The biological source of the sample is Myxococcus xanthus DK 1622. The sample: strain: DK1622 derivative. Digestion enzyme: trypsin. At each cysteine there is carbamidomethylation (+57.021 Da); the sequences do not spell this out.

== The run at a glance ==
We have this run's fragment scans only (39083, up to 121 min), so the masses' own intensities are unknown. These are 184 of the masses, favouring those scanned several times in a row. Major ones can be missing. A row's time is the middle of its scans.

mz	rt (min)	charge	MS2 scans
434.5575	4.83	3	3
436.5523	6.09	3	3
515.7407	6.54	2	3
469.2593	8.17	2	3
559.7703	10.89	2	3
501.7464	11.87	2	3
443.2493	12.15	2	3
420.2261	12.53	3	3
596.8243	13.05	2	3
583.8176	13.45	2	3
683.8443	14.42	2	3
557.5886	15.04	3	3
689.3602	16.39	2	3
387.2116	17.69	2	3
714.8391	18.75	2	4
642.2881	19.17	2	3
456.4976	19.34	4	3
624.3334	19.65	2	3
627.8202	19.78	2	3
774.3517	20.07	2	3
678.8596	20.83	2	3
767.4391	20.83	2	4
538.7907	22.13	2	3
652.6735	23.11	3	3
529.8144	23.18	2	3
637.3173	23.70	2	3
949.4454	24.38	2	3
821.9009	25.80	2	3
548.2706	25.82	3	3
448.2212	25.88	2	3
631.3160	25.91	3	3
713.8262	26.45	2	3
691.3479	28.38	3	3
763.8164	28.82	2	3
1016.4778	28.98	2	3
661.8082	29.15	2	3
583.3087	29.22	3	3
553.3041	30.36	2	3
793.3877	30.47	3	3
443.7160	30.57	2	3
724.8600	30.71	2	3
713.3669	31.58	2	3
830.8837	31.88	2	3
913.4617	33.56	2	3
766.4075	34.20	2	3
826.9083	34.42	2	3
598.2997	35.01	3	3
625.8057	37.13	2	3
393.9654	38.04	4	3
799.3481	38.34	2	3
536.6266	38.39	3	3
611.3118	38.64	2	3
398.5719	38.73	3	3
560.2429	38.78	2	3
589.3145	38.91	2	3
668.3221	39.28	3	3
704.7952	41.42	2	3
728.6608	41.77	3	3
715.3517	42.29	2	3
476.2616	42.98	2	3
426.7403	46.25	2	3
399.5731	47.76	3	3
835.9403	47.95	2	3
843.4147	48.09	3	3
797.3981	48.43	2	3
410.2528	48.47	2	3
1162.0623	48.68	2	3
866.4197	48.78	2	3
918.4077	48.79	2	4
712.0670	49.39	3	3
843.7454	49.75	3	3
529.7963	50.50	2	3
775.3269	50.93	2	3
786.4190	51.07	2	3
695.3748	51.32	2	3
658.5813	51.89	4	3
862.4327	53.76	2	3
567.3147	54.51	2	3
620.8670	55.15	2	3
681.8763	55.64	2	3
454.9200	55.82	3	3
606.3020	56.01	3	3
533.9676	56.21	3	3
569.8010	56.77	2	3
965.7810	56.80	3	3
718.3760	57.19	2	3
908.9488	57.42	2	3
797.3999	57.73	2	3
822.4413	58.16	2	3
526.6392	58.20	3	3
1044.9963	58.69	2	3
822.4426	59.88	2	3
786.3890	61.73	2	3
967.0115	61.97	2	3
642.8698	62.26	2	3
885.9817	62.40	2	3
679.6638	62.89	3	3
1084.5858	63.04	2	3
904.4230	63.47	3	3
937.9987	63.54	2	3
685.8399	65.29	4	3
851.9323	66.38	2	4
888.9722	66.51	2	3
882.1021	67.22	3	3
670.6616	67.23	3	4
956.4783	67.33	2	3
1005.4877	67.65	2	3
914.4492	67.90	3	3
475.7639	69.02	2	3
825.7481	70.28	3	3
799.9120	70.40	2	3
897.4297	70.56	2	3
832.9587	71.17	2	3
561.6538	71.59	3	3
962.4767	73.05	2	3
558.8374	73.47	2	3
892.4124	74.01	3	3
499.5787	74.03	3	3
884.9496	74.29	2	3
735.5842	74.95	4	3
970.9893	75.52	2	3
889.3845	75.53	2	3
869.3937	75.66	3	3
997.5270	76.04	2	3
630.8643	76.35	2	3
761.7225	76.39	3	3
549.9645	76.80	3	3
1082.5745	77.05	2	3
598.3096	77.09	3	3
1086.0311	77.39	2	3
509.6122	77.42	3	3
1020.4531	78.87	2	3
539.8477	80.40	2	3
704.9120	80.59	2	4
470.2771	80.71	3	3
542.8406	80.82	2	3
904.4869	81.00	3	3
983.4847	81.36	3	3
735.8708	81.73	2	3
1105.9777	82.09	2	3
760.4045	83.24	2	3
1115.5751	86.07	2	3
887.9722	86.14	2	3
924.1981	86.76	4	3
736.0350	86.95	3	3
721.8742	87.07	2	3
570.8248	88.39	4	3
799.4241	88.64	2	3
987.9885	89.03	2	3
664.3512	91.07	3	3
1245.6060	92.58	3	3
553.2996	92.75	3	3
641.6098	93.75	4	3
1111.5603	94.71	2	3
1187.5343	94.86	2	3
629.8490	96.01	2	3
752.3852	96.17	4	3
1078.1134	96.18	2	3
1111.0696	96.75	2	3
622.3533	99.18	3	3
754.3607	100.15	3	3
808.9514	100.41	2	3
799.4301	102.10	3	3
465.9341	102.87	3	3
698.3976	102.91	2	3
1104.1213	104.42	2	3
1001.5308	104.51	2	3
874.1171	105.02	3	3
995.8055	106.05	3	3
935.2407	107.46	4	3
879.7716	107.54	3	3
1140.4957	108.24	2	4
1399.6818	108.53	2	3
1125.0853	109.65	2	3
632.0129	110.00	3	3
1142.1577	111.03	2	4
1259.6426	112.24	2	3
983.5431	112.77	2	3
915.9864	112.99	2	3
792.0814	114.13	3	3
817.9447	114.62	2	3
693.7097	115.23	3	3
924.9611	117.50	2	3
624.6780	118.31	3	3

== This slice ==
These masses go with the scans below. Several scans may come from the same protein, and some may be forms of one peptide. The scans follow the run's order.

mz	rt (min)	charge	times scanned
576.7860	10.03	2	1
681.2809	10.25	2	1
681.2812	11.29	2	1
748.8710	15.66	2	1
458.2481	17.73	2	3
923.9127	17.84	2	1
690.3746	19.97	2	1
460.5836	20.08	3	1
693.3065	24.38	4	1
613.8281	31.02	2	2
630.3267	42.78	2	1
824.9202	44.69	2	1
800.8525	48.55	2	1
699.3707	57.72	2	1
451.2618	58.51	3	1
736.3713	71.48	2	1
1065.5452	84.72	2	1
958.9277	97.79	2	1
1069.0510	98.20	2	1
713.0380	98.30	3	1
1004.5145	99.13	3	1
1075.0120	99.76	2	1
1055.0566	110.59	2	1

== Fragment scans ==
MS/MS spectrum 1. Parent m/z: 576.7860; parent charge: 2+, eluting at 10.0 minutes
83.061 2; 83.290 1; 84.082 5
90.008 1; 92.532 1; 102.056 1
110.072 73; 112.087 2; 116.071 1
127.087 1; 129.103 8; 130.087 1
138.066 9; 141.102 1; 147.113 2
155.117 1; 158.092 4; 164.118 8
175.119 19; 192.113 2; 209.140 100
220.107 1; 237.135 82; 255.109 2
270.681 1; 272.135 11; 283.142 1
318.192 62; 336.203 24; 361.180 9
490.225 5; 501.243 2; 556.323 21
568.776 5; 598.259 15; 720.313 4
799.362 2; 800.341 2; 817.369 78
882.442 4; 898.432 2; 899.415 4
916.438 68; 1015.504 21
Best candidate: HVVPTEEGER - very strong, 99%
Protein: Transcriptional regulator, LysR family (MXAN_1726, Q1DBJ6)
Explained peaks: {"209.140": "a2+", "237.135": "b2+", "817.369": "y7+", "110.072": "imm(H)", "916.438": "y8+", "318.192": "b3-H2O+", "336.203": "b3+", "1015.504": "y9+", "175.119": "y1+", "361.180": "y3+", "490.225": "y4+", "158.092": "y1-NH3+", "720.313": "y6+", "899.415": "y8-NH3+", "112.087": "imm(R-NH3)", "898.432": "y8-H2O+", "800.341": "y7-NH3+", "799.362": "y7-H2O+", "102.056": "imm(E)"}

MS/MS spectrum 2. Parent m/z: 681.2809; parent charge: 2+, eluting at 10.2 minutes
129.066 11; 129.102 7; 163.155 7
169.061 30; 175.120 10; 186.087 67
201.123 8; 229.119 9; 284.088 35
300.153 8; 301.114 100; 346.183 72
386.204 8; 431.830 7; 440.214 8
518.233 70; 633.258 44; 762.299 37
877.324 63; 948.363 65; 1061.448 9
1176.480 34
Best candidate: GQDLADEDGN[Deamidated]GNR - very strong, 98%
Protein: Uncharacterized protein (MXAN_1365, Q1DCK1)
Explained peaks: {"301.114": "b3+", "346.183": "y3+", "518.233": "y5+", "186.087": "b2+", "948.363": "y9+", "877.324": "y8+", "633.258": "y6+", "762.299": "y7+", "284.088": "b3-NH3+", "1176.480": "y11+", "169.061": "b2-NH3+", "175.120": "y1+", "1061.448": "y10+", "229.119": "internal DL", "300.153": "internal DLA", "201.123": "internal DL-CO"}

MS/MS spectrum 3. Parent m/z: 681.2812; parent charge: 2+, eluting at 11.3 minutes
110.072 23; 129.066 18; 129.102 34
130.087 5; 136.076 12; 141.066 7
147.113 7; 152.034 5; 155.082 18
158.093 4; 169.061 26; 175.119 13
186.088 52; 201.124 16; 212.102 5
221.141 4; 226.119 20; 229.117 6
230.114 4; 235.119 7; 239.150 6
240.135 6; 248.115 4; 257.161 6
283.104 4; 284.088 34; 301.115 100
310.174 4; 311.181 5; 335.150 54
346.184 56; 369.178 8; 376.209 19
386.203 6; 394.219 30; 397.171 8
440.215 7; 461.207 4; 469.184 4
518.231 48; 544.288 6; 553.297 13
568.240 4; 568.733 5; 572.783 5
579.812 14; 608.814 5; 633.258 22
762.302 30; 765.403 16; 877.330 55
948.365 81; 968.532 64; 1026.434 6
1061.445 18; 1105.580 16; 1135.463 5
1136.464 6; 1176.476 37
The same precursor as scan 2. Recurring here: that scan's y3+, y5+, y6+, y7+, y8+, y9+, y10+ and y11+.
Best candidate: GQDLADEDGN[Deamidated]GNR - very strong, 98%
Protein: Uncharacterized protein (MXAN_1365, Q1DCK1)
Explained peaks: {"301.115": "b3+", "948.365": "y9+", "346.184": "y3+", "877.330": "y8+", "186.088": "b2+", "518.231": "y5+", "1176.476": "y11+", "284.088": "b3-NH3+", "762.302": "y7+", "169.061": "b2-NH3+", "633.258": "y6+", "1061.445": "y10+", "201.124": "internal DL-CO", "175.119": "y1+", "397.171": "b4-NH3+", "229.117": "internal DL", "461.207": "y4+", "283.104": "b3-H2O+", "158.093": "a2+"}

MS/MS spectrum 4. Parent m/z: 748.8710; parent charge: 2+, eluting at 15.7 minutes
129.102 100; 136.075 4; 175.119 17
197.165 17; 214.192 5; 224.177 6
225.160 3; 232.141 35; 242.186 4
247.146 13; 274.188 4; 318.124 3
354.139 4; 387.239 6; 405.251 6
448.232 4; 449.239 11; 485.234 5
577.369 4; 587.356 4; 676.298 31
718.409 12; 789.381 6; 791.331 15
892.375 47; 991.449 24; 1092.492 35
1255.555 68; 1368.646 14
Best candidate: KIYTVTDSNQDGR - very strong, 99%
Protein: Uncharacterized protein (MXAN_1365, Q1DCK1)
Explained peaks: {"1255.555": "y11+", "892.375": "y8+", "1092.492": "y10+", "232.141": "y2+", "676.298": "y6+", "991.449": "y9+", "175.119": "y1+", "791.331": "y7+", "1368.646": "y12+", "405.251": "b3+", "224.177": "b2-H2O+", "387.239": "b3-H2O+", "214.192": "a2+", "136.075": "imm(Y)", "242.186": "b2+", "587.356": "b5-H2O+", "225.160": "b2-NH3+"}

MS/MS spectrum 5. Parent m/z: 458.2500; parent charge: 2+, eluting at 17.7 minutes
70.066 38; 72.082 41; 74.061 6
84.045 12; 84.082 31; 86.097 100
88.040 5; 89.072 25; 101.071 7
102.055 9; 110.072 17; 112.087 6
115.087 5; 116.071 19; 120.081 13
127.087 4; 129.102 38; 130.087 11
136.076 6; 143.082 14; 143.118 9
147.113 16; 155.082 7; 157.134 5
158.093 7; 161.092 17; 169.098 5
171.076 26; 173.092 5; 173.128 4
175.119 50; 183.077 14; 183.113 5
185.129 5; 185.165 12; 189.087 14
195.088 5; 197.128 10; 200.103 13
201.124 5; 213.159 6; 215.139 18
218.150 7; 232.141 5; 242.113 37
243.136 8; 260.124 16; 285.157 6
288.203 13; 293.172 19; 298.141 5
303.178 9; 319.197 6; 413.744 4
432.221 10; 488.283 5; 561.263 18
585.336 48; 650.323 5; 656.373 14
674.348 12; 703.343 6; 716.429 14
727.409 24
Best candidate: STAAPAELR - very strong, 99%
Protein: Polyketide synthase (MXAN_4528, Q1D3S7)
Explained peaks: {"86.097": "imm(L/I)", "175.119": "y1+", "585.336": "y5+", "70.066": "imm(P)", "242.113": "b3-H2O+", "171.076": "b2-H2O+", "727.409": "y7+", "293.172": "y5++", "215.139": "internal EL-CO", "161.092": "a2+", "260.124": "b3+", "189.087": "b2+", "143.082": "internal AA", "656.373": "y6+", "288.203": "y2+", "84.045": "imm(E-H2O)", "102.055": "imm(E)", "243.136": "internal EL", "155.082": "internal TA-H2O", "158.093": "y1-NH3+", "74.061": "imm(T)", "112.087": "imm(R-NH3)", "173.092": "internal TA", "115.087": "internal AA-CO", "169.098": "internal AP", "298.141": "internal PAE", "488.283": "y4+"}

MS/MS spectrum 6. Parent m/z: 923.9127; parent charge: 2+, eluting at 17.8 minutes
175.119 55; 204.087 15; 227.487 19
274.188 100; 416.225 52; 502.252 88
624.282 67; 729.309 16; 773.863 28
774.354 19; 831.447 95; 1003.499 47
Against scan 3, the neutral mass is about 485.26 Da heavier. Recurring here: scan 3's y1+. Moved by the same mass: scan 3's y3+ to 831.447 (y7+ here), y5+ to 1003.499 (y9+ here).
Best candidate: GQDLADEDGN[Deamidated]GNRTEVR - strong, 90%
Protein: Uncharacterized protein (MXAN_1365, Q1DCK1)
Explained peaks: {"274.188": "y2+", "831.447": "y7+", "502.252": "y9++", "624.282": "y11++", "175.119": "y1+", "1003.499": "y9+", "773.863": "y14++", "729.309": "b7+"}

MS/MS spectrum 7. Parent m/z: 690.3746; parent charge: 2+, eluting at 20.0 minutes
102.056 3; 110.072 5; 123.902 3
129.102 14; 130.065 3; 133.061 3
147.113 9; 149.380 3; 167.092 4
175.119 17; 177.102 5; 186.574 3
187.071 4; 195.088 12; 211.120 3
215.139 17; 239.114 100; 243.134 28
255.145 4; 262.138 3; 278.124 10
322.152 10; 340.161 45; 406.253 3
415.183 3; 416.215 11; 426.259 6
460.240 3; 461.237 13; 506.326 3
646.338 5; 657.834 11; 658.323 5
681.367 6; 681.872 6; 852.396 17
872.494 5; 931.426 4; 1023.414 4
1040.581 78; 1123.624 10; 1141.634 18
Best candidate: THTPAGGTVQVVGR - strong, 90%
Protein: Glycogen debranching enzyme GlgX (glgX, Q1DC37)
Explained peaks: {"239.114": "b2+", "1040.581": "y11+", "340.161": "b3+", "1141.634": "y12+", "175.119": "y1+", "322.152": "b3-H2O+", "1123.624": "y12-H2O+", "681.872": "prec-H2O++ isotope", "681.367": "prec-H2O++", "872.494": "y9+", "110.072": "imm(H)", "211.120": "a2+"}

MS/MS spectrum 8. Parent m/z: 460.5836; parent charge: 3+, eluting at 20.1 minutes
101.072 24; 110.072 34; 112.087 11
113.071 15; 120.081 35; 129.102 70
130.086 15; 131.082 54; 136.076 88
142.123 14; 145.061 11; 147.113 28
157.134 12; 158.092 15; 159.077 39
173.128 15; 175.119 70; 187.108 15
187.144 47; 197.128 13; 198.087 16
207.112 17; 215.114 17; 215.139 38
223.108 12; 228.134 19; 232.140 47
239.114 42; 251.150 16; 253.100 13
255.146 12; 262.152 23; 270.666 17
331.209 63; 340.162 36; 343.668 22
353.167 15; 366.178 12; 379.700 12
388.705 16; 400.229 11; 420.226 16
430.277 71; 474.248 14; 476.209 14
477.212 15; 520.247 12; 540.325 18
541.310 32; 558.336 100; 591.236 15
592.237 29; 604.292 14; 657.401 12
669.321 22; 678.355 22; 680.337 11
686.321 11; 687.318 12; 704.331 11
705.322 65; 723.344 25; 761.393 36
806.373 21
The same neutral mass as scan 7, at another charge and at about the same time. Shared peaks include scan 7's b2+, b3+ and y1+.
Best candidate: THTPAGGTVQVVGR - very strong, 99%
Protein: Glycogen debranching enzyme GlgX (glgX, Q1DC37)
Explained peaks: {"558.336": "y5+", "430.277": "y4+", "175.119": "y1+", "331.209": "y3+", "232.140": "y2+", "239.114": "b2+", "340.162": "b3+", "110.072": "imm(H)", "541.310": "y5-NH3+", "723.344": "b8+", "101.072": "imm(Q)", "215.114": "y2-NH3+", "158.092": "y1-NH3+", "353.167": "b8-H2O++", "657.401": "y6+", "112.087": "imm(R-NH3)"}

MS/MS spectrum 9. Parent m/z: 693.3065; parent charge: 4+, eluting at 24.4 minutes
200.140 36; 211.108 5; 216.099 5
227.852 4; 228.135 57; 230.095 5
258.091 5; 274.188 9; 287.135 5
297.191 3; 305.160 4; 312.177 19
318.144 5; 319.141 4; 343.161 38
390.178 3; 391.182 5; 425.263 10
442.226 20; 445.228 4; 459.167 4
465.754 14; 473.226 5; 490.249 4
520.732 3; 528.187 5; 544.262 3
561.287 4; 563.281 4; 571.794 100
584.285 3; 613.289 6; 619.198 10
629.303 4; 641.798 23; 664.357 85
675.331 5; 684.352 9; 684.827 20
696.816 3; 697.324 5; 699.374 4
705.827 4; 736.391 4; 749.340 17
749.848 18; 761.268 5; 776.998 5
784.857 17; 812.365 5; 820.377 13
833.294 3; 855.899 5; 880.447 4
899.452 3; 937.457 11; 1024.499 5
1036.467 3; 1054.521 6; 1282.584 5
Best candidate: NLDVPCSNCAAASQGSNSGGSSSHIHR - very strong, 99%
Protein: Uncharacterized protein (MXAN_1365, Q1DCK1)
Explained peaks: {"228.135": "b2+", "343.161": "b3+", "200.140": "a2+", "641.798": "y13++", "442.226": "b4+", "312.177": "y2+", "749.848": "y15++ isotope", "749.340": "y15++", "784.857": "y16++", "820.377": "y17++", "937.457": "y9+", "425.263": "y3+", "619.198": "internal PCSNC", "613.289": "y12++", "258.091": "internal PC", "211.108": "b2-NH3+", "216.099": "internal SQ", "1282.584": "y13+", "1024.499": "y10+", "855.899": "y18++", "230.095": "internal PC-CO", "287.135": "internal ASQ", "776.998": "y23+++", "697.324": "y14-NH3++", "880.447": "y8+", "736.391": "y6+", "705.827": "y14++", "459.167": "internal PCSN", "1036.467": "y21++", "696.816": "y14-H2O++"}

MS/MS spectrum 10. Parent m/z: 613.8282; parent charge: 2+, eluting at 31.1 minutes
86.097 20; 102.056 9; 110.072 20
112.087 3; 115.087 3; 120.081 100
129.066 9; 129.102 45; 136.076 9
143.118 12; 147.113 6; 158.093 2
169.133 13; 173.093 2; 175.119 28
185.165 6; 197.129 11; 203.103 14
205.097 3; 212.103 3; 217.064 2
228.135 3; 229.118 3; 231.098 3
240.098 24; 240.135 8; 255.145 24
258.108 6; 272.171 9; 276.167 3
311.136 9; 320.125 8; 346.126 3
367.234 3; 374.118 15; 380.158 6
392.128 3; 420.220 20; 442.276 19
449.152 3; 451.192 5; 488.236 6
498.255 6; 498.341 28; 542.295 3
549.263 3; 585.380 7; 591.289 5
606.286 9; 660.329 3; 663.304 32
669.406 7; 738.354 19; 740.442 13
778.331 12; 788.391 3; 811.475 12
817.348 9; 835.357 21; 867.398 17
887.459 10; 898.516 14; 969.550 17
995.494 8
Best candidate: EQASAANIPAVR - very strong, 99%
Protein: Polyketide synthase (MXAN_4528, Q1D3S7)
Explained peaks: {"175.119": "y1+", "240.098": "b2-H2O+", "86.097": "imm(L/I)", "442.276": "y4+", "969.550": "y10+", "898.516": "y9+", "740.442": "y7+", "811.475": "y8+", "311.136": "b3-H2O+", "102.056": "a1+", "669.406": "y6+", "258.108": "b2+", "112.087": "imm(R-NH3)", "158.093": "y1-NH3+"}
Probable co-eluting peptide: TEKEFTWER/2 at m/z 613.30, with b2+ 231.098, b4+ 488.236, y4+ 591.289, y5+ 738.354, y6+ 867.398, y7+ 995.494

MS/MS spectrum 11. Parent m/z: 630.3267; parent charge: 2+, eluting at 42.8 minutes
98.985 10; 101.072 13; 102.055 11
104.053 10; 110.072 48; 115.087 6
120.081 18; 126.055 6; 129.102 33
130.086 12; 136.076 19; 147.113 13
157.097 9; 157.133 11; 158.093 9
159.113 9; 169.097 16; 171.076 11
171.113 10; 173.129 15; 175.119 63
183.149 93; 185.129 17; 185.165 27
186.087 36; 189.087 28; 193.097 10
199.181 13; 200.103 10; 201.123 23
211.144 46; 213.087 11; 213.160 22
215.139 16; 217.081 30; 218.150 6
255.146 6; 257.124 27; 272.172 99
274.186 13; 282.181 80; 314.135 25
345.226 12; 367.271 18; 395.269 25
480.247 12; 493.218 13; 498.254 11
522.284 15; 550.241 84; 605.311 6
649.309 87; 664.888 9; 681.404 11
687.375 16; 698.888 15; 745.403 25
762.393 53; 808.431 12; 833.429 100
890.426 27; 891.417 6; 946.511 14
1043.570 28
Best candidate: SEPIAIVGASCR - very strong, 99%
Protein: Polyketide synthase (MXAN_4528, Q1D3S7)
Explained peaks: {"833.429": "y8+", "649.309": "y6+", "550.241": "y5+", "282.181": "internal PIA", "175.119": "y1+", "762.393": "y7+", "217.081": "b2+", "1043.570": "y10+", "189.087": "a2+", "314.135": "b3+", "522.284": "y10++", "946.511": "y9+", "493.218": "y4+", "480.247": "b5-H2O+", "102.055": "imm(E)", "498.254": "b5+", "158.093": "y1-NH3+"}

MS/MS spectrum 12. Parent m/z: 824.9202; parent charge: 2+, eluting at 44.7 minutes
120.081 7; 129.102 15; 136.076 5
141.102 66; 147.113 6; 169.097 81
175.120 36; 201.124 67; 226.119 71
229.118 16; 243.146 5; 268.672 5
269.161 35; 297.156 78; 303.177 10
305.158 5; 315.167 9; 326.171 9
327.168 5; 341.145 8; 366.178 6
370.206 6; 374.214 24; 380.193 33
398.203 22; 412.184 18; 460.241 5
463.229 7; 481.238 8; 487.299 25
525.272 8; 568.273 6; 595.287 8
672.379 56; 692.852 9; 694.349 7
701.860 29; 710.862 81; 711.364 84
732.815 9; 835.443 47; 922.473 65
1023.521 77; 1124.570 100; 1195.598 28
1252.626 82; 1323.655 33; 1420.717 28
Best candidate: DIPAGATTSYGQLAQR - very strong, 99%
Protein: Methylated-DNA--protein-cysteine methyltransferase (ogt, Q1D943)
Explained peaks: {"1124.570": "y10+", "711.364": "y14++ isotope", "1252.626": "y12+", "169.097": "internal PA", "710.862": "y14++", "297.156": "internal PAGA", "1023.521": "y9+", "226.119": "internal PAG", "201.124": "a2+", "141.102": "internal PA-CO", "922.473": "y8+", "672.379": "y6+", "835.443": "y7+", "175.120": "y1+", "1323.655": "y13+", "701.860": "y14-H2O++", "1195.598": "y11+", "1420.717": "y14+", "487.299": "y4+", "374.214": "y3+", "398.203": "internal PAGAT", "229.118": "b2+", "303.177": "y2+", "326.171": "b3+", "525.272": "b6+", "370.206": "internal GQLA", "136.076": "imm(Y)"}

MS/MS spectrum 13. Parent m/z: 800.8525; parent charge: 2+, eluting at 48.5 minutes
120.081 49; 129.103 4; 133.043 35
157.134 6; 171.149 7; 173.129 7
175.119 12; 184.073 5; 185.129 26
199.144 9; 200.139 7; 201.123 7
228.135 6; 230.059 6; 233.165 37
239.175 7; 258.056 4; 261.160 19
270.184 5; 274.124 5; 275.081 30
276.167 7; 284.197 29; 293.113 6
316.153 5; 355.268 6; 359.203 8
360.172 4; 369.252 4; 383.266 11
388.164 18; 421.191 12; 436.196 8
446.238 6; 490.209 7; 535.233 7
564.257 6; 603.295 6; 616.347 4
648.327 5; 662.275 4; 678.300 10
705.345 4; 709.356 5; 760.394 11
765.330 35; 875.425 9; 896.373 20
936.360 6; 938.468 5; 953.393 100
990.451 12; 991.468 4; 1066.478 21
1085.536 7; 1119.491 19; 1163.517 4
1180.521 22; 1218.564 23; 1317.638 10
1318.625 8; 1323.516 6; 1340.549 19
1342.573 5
Best candidate: FLCNLGMSNQCTR - very strong, 99%
Protein: Uncharacterized protein (MXAN_1365, Q1DCK1)
Explained peaks: {"953.393": "y8+", "120.081": "imm(F)", "233.165": "a2+", "765.330": "y6+", "133.043": "imm(C(cam))", "275.081": "internal CN", "1180.521": "y10+", "1066.478": "y9+", "896.373": "y7+", "261.160": "b2+", "1340.549": "y11+", "388.164": "internal LCN", "175.119": "y1+", "421.191": "b3+", "678.300": "y5+", "436.196": "y3+", "276.167": "y2+", "200.139": "internal NL-CO", "535.233": "b4+", "564.257": "y4+", "228.135": "internal NL", "936.360": "y8-NH3+", "1323.516": "y11-NH3+", "274.124": "internal LC", "705.345": "b6+"}

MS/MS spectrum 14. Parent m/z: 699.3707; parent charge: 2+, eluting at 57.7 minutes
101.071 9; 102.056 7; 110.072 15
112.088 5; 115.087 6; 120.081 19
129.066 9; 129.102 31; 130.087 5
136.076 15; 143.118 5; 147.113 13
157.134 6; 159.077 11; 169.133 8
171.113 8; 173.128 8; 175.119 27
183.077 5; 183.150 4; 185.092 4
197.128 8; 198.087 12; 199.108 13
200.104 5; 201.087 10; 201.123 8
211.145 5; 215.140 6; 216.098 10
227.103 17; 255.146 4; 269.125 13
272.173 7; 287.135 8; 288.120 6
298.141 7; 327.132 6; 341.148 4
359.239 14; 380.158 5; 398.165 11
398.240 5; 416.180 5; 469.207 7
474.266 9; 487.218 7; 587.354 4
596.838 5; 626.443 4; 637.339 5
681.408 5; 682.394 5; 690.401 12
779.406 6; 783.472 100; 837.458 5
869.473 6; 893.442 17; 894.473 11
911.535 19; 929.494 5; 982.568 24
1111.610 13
Best candidate: GASAEAQPVLDALR - very strong, 99%
Protein: Polyketide synthase (MXAN_4528, Q1D3S7)
Explained peaks: {"783.472": "y7+", "175.119": "y1+", "982.568": "y9+", "911.535": "y8+", "359.239": "y3+", "269.125": "b4-H2O+", "1111.610": "y10+", "198.087": "b3-H2O+", "159.077": "internal AS", "398.165": "b5-H2O+", "201.087": "internal AE", "216.098": "b3+", "101.071": "a2+", "129.066": "b2+", "474.266": "y4+", "197.128": "internal PV", "169.133": "internal PV-CO", "287.135": "b4+", "469.207": "b6-H2O+", "487.218": "b6+", "102.056": "imm(E)", "288.120": "internal SAE", "183.077": "internal AE-H2O", "112.088": "imm(R-NH3)", "200.104": "internal AQ", "416.180": "b5+", "587.354": "y5+"}

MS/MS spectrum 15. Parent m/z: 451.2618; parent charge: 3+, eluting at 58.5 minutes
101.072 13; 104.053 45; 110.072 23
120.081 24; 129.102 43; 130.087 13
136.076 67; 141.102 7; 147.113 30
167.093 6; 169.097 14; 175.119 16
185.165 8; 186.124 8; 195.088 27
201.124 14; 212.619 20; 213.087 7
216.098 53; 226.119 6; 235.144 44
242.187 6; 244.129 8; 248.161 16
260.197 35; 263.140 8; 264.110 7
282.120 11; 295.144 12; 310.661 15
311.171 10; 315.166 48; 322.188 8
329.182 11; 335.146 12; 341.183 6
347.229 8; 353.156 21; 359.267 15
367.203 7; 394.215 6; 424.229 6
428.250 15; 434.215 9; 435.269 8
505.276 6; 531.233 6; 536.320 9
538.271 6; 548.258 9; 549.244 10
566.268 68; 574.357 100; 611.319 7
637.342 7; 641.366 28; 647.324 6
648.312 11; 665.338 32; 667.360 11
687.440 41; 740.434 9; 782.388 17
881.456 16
Best candidate: GHSAVNVISQVLK - very strong, 99%
Protein: Uncharacterized protein (MXAN_1365, Q1DCK1)
Explained peaks: {"574.357": "y5+", "566.268": "b6+", "216.098": "internal SQ", "315.166": "internal SQV", "129.102": "y1-H2O+", "687.440": "y6+", "260.197": "y2+", "665.338": "b7+", "147.113": "y1+", "195.088": "b2+", "110.072": "imm(H)", "353.156": "b4+", "428.250": "internal VISQ", "359.267": "y3+", "201.124": "internal IS", "101.072": "imm(Q)", "130.087": "y1-NH3+", "335.146": "b4-H2O+", "282.120": "b3+", "329.182": "internal ISQ", "648.312": "b7-NH3+", "311.171": "internal ISQ-H2O", "549.244": "b6-NH3+", "548.258": "b6-H2O+", "434.215": "b5-H2O+", "264.110": "b3-H2O+", "637.342": "a7+", "167.093": "a2+", "538.271": "a6+", "647.324": "b7-H2O+", "424.229": "b9-H2O++", "242.187": "y2-H2O+"}
Probable co-eluting peptide: MPDKVDMTIFR/3 at m/z 451.56, with y1+ 175.119, y2+ 322.188, y3+ 435.269, y4+ 536.320, y5+ 667.360, y6+ 782.388, y7+ 881.456

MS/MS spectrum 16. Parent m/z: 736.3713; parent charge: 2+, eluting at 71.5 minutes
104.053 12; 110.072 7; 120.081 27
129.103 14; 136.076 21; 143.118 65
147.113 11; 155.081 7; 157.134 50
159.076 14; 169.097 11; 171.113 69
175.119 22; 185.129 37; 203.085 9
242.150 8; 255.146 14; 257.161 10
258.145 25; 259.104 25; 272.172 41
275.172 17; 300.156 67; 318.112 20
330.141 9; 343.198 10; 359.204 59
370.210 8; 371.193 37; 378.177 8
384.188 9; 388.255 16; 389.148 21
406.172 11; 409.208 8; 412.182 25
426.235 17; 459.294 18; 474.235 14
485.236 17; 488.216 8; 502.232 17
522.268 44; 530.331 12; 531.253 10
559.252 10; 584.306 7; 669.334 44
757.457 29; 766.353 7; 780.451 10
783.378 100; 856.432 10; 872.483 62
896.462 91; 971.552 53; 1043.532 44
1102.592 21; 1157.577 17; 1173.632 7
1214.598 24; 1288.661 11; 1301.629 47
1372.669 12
Best candidate: VASGNFLNFYSPR - very strong, 99%
Protein: Uncharacterized protein (MXAN_1365, Q1DCK1)
Explained peaks: {"783.378": "y6+", "896.462": "y7+", "171.113": "b2+", "143.118": "a2+", "359.204": "y3+", "1301.629": "y11+", "522.268": "y4+", "1043.532": "y8+", "669.334": "y5+", "272.172": "y2+", "120.081": "imm(F)", "258.145": "b3+", "259.104": "internal SGN", "412.182": "b5-NH3+", "1214.598": "y10+", "175.119": "y1+", "136.076": "imm(Y)", "1157.577": "y9+", "159.076": "internal AS", "255.146": "y2-NH3+", "1372.669": "y12+", "406.172": "internal SGNF", "559.252": "b6-NH3+", "330.141": "internal ASGN", "766.353": "y6-NH3+"}

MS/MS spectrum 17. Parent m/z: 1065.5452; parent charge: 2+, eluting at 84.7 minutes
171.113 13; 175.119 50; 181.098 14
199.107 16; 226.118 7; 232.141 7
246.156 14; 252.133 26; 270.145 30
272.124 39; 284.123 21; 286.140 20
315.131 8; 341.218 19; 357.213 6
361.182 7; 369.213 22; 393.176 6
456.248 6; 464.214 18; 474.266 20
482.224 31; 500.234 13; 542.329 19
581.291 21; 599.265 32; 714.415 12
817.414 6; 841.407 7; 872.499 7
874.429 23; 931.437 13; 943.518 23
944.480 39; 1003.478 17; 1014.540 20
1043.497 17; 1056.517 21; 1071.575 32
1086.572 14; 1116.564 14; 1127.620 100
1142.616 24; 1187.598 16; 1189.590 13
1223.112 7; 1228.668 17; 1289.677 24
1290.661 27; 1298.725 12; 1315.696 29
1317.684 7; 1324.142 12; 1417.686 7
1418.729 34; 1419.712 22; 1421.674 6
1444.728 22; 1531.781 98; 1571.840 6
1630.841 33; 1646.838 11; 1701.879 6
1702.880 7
Best candidate: ETPTAVSESTPGTWLVLADR - very strong, 99%
Protein: Polyketide synthase (MXAN_4528, Q1D3S7)
Explained peaks: {"1127.620": "y10+", "1531.781": "y14+", "175.119": "y1+", "1630.841": "y15+", "482.224": "b5-H2O+", "270.145": "internal PTA", "1315.696": "y12+", "252.133": "internal PTA-H2O", "369.213": "internal PTAV", "1444.728": "y13+", "581.291": "b6-H2O+", "286.140": "internal STP", "474.266": "y4+", "1228.668": "y11+", "500.234": "b5+", "1702.880": "y16+ isotope", "361.182": "y3+", "872.499": "y7+", "456.248": "internal PTAVS", "1701.879": "y16+"}

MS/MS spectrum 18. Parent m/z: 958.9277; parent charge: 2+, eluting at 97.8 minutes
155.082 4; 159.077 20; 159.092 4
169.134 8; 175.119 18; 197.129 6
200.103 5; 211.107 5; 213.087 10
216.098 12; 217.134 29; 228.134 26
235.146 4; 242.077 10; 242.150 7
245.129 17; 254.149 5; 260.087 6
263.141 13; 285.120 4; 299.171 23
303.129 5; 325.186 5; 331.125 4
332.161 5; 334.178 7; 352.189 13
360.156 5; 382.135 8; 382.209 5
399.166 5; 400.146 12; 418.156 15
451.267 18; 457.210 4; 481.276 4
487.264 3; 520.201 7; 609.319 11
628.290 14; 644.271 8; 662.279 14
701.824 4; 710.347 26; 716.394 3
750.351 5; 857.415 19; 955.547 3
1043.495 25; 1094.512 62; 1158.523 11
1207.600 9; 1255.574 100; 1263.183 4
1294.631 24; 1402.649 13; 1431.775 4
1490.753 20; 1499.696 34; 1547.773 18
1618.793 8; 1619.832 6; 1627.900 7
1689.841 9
Best candidate: SAGSDPFPDWFGSDYLR - very strong, 99%
Protein: Uncharacterized protein (MXAN_1365, Q1DCK1)
Explained peaks: {"1255.574": "y10+", "1499.696": "y12+", "217.134": "internal PF-CO", "710.347": "y6+", "1043.495": "y8+", "159.077": "b2+", "857.415": "y7+", "451.267": "y3+", "175.119": "y1+", "245.129": "internal PF", "418.156": "b5+", "662.279": "b7+", "628.290": "y10++", "1402.649": "y11+", "216.098": "b3+", "400.146": "b5-H2O+", "1158.523": "y9+", "242.077": "internal GSD-H2O", "213.087": "internal DP", "644.271": "b7-H2O+", "260.087": "internal GSD", "399.166": "internal PDW", "303.129": "b4+", "750.351": "y12++", "360.156": "internal DPF", "701.824": "y11++", "159.092": "imm(W)", "457.210": "internal DPFP", "285.120": "b4-H2O+", "331.125": "internal AGSD"}

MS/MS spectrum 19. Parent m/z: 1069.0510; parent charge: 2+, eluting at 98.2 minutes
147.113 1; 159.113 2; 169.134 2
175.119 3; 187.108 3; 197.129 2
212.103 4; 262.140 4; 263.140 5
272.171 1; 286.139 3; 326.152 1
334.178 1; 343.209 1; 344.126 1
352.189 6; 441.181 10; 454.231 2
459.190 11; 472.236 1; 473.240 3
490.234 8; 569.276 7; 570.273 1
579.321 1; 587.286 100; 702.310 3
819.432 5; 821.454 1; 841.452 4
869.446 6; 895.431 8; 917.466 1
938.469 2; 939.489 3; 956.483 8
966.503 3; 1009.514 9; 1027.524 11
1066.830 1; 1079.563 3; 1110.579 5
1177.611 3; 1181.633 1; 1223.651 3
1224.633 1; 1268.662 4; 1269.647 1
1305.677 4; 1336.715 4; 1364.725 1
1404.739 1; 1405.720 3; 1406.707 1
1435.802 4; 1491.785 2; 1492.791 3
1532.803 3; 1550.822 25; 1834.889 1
Best candidate: SVLGDIFHSAPVLVDPPMDK - very strong, 99%
Protein: Uncharacterized protein (MXAN_1365, Q1DCK1)
Explained peaks: {"587.286": "y5+", "1550.822": "b15+", "1027.524": "b10+", "441.181": "internal DPPM", "1009.514": "b10-H2O+", "490.234": "y4+", "956.483": "b9+", "569.276": "y5-H2O+", "869.446": "b8+", "1110.579": "y10+", "841.452": "a8+", "1435.802": "b14+", "1336.715": "b13+", "1268.662": "y12+", "262.140": "y2+", "1405.720": "y13+", "187.108": "b2+", "1223.651": "b12+", "702.310": "y6+", "286.139": "internal LGD", "1532.803": "b15-H2O+", "159.113": "a2+", "169.134": "internal PV-CO", "454.231": "b5-H2O+", "197.129": "internal PV", "938.469": "b18++", "1181.633": "y11+", "472.236": "b5+", "147.113": "y1+", "326.152": "internal PPM", "344.126": "internal PMD"}

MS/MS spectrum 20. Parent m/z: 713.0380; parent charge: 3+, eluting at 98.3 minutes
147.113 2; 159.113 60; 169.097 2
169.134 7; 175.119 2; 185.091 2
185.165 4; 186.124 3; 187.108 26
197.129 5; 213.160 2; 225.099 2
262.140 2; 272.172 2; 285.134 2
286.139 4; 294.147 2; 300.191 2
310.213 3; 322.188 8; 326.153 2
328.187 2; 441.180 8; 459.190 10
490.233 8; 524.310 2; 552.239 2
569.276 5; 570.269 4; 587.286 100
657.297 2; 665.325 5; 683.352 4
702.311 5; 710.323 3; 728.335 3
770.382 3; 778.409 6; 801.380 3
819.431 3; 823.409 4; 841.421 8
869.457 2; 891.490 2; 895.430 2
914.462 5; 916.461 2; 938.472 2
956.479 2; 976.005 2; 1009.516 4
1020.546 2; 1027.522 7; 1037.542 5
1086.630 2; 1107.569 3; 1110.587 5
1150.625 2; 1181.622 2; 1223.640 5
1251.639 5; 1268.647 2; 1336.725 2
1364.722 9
The same neutral mass as scan 19, at another charge and at about the same time. The peaks in common include that scan's y1+, y2+, y4+, y5+, y6+, y10+, y11+ and y12+.
Best candidate: SVLGDIFHSAPVLVDPPMDK - very strong, 99%
Protein: Uncharacterized protein (MXAN_1365, Q1DCK1)
Explained peaks: {"587.286": "y5+", "159.113": "a2+", "187.108": "b2+", "490.233": "y4+", "441.180": "internal DPPM", "1027.522": "b10+", "169.134": "internal PV-CO", "197.129": "internal PV", "569.276": "y5-H2O+", "1223.640": "b12+", "1251.639": "y12-NH3+", "702.311": "y6+", "914.462": "y8+", "1110.587": "y10+", "286.139": "internal LGD", "185.165": "internal VL-CO", "1009.516": "b10-H2O+", "801.380": "y7+", "310.213": "internal PVL", "524.310": "internal PVLVD", "213.160": "internal VL", "262.140": "y2+", "300.191": "b3+", "956.479": "b9+", "976.005": "y18++", "294.147": "y5++", "1268.647": "y12+", "285.134": "internal FH", "1181.622": "y11+", "869.457": "b8+", "328.187": "internal LVD", "147.113": "y1+", "169.097": "b2-H2O+", "1336.725": "b13+", "225.099": "internal HS", "326.153": "internal PPM"}

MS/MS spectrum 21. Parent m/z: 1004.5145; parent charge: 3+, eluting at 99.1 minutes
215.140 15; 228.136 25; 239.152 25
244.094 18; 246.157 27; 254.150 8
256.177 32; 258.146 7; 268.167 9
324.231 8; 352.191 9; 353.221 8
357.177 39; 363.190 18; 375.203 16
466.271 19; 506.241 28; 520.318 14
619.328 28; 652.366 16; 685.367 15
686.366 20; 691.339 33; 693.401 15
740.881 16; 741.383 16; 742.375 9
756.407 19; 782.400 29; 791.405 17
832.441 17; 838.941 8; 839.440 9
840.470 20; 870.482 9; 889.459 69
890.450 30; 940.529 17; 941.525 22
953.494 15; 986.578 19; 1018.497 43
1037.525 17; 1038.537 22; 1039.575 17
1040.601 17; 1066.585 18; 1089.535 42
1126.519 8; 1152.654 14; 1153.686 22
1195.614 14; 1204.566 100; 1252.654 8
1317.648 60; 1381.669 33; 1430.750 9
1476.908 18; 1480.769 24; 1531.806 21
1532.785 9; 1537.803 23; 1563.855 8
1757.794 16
Best candidate: VRPGTGSGPGSIEADVTLLDAEGNVLMEAR - strong, 90%
Protein: Polyketide synthase (MXAN_4528, Q1D3S7)
Explained peaks: {"1204.566": "y11+", "889.459": "y8+", "1317.648": "y12+", "1018.497": "y9+", "1089.535": "y10+", "1381.669": "b15+", "691.339": "b15++", "256.177": "b2+", "782.400": "b17-H2O++", "619.328": "y5+", "506.241": "y4+", "246.157": "y2+", "239.152": "b2-NH3+", "1480.769": "b16+", "1531.806": "y14+", "1066.585": "b12+", "791.405": "b17++", "832.441": "y7+", "740.881": "b16++", "741.383": "b16++ isotope", "375.203": "y3+", "215.140": "internal TL", "953.494": "b11+", "1195.614": "b13+", "839.440": "b18-NH3++", "1430.750": "y13+", "838.941": "b18-H2O++", "258.146": "internal GSI"}
Probable co-eluting peptide: INEIGVETLFGEDLISEK/2 at m/z 1003.52, with b2+ 228.136, b3+ 357.177, y3+ 363.190, y8+ 890.450, y9+ 1037.525

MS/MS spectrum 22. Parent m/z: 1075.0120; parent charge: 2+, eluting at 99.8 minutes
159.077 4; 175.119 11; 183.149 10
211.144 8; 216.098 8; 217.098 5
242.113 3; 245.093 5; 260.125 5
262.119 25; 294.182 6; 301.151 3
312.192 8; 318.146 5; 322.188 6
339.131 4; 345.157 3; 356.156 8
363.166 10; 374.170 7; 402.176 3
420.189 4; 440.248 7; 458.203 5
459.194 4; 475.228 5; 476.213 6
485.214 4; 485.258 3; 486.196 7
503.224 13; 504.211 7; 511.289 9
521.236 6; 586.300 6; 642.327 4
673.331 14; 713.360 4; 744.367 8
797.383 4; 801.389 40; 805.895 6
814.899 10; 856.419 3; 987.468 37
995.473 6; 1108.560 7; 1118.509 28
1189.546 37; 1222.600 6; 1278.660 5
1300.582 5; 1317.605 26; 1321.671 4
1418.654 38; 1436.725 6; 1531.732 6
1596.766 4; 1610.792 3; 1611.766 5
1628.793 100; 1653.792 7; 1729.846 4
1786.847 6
Best candidate: FNTGTPLTQAMWGASTYFR - very strong, 99%
Protein: Uncharacterized protein (MXAN_1365, Q1DCK1)
Explained peaks: {"1628.793": "y14+", "801.389": "y7+", "1418.654": "y12+", "987.468": "y8+", "1189.546": "y10+", "1118.509": "y9+", "1317.605": "y11+", "262.119": "b2+", "673.331": "y5+", "503.224": "b5-H2O+", "175.119": "y1+", "814.899": "y14++", "183.149": "internal PL-CO", "363.166": "b3+", "511.289": "internal PLTQA", "744.367": "y6+", "312.192": "internal TPL", "216.098": "internal NT", "211.144": "internal PL", "440.248": "internal PLTQ", "374.170": "internal NTGT", "504.211": "b5-NH3+", "521.236": "b5+", "1531.732": "y13+", "1786.847": "y16+", "586.300": "y4+", "322.188": "y2+", "805.895": "y14-H2O++", "294.182": "internal TPL-H2O", "245.093": "b2-NH3+", "260.125": "internal TGT", "1300.582": "y11-NH3+", "1611.766": "y14-NH3+", "1729.846": "y15+", "159.077": "internal TG", "420.189": "b4+", "713.360": "b7-H2O+", "642.327": "internal PLTQAM", "242.113": "internal TGT-H2O", "345.157": "b3-H2O+", "402.176": "b4-H2O+", "301.151": "internal TQA", "856.419": "y15-H2O++", "1610.792": "y14-H2O+"}

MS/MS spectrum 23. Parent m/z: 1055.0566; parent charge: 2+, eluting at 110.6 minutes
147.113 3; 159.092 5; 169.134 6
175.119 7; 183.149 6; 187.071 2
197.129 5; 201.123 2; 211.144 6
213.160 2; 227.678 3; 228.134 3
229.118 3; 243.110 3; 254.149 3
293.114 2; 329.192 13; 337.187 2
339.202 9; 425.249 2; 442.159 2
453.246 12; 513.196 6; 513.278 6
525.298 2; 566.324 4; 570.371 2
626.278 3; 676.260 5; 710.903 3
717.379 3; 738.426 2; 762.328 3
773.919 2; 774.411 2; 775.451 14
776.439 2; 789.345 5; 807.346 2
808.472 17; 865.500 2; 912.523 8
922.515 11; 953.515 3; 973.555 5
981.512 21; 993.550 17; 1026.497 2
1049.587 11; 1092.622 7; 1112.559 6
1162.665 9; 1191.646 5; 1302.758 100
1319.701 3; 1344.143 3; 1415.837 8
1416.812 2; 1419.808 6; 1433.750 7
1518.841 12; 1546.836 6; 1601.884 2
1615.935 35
Best candidate: YEGGTDALPLVAFPVGALYR - strong, 90%
Protein: Transcriptional regulator, LysR family (MXAN_1726, Q1DBJ6)
Explained peaks: {"1302.758": "y12+", "993.550": "y9+", "775.451": "y7+", "922.515": "y8+", "1415.837": "y13+", "175.119": "y1+", "1092.622": "y10+", "676.260": "b7-H2O+", "789.345": "b8-H2O+", "228.134": "internal VGA", "254.149": "internal PVG", "293.114": "b2+", "807.346": "b8+"}

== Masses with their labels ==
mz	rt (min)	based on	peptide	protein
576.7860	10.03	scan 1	HVVPTEEGER	Transcriptional regulator, LysR family (Q1DBJ6)
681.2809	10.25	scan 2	GQDLADEDGN[Deamidated]GNR	Uncharacterized protein (Q1DCK1)
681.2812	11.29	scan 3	GQDLADEDGN[Deamidated]GNR	Uncharacterized protein (Q1DCK1)
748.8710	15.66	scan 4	KIYTVTDSNQDGR	Uncharacterized protein (Q1DCK1)
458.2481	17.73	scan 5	STAAPAELR	Polyketide synthase (Q1D3S7)
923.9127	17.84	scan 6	GQDLADEDGN[Deamidated]GNRTEVR	Uncharacterized protein (Q1DCK1)
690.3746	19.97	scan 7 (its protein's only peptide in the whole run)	THTPAGGTVQVVGR	glgX (rests on one peptide)
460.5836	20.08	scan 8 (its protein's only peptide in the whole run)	THTPAGGTVQVVGR	glgX (rests on one peptide)
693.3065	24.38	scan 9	NLDVPCSNCAAASQGSNSGGSSSHIHR	Uncharacterized protein (Q1DCK1)
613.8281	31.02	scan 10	EQASAANIPAVR	Polyketide synthase (Q1D3S7)
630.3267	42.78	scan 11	SEPIAIVGASCR	Polyketide synthase (Q1D3S7)
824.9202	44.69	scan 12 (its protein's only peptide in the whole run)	DIPAGATTSYGQLAQR	ogt (rests on one peptide)
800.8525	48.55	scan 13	FLCNLGMSNQCTR	Uncharacterized protein (Q1DCK1)
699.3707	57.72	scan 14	GASAEAQPVLDALR	Polyketide synthase (Q1D3S7)
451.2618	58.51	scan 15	GHSAVNVISQVLK	Uncharacterized protein (Q1DCK1)
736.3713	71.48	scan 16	VASGNFLNFYSPR	Uncharacterized protein (Q1DCK1)
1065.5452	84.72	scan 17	ETPTAVSESTPGTWLVLADR	Polyketide synthase (Q1D3S7)
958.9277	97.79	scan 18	SAGSDPFPDWFGSDYLR	Uncharacterized protein (Q1DCK1)
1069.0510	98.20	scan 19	SVLGDIFHSAPVLVDPPMDK	Uncharacterized protein (Q1DCK1)
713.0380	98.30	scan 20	SVLGDIFHSAPVLVDPPMDK	Uncharacterized protein (Q1DCK1)
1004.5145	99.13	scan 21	VRPGTGSGPGSIEADVTLLDAEGNVLMEAR	Polyketide synthase (Q1D3S7)
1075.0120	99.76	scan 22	FNTGTPLTQAMWGASTYFR	Uncharacterized protein (Q1DCK1)
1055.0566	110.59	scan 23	YEGGTDALPLVAFPVGALYR	Transcriptional regulator, LysR family (Q1DBJ6)

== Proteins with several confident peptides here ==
- Scans 1 and 23: 2 peptides of Transcriptional regulator, LysR family (MXAN_1726, Q1DBJ6). These scans cover residues 55-64 and 176-195 of its 293 residues.
- Scans 2, 3, 4, 6, 9, 13, 15, 16, 18, 19, 20 and 22: 10 peptides of Uncharacterized protein (MXAN_1365, Q1DCK1). These scans cover residues 209-234, 299-334, 382-408, 589-601, 696-712 and 714-746 of its 1494 residues.
- Scans 5, 10, 11, 14, 17 and 21: 6 peptides of Polyketide synthase (MXAN_4528, Q1D3S7). These scans cover residues 36-47, 1170-1199, 1232-1251, 1448-1456, 1493-1506 and 1708-1719 of its 1857 residues.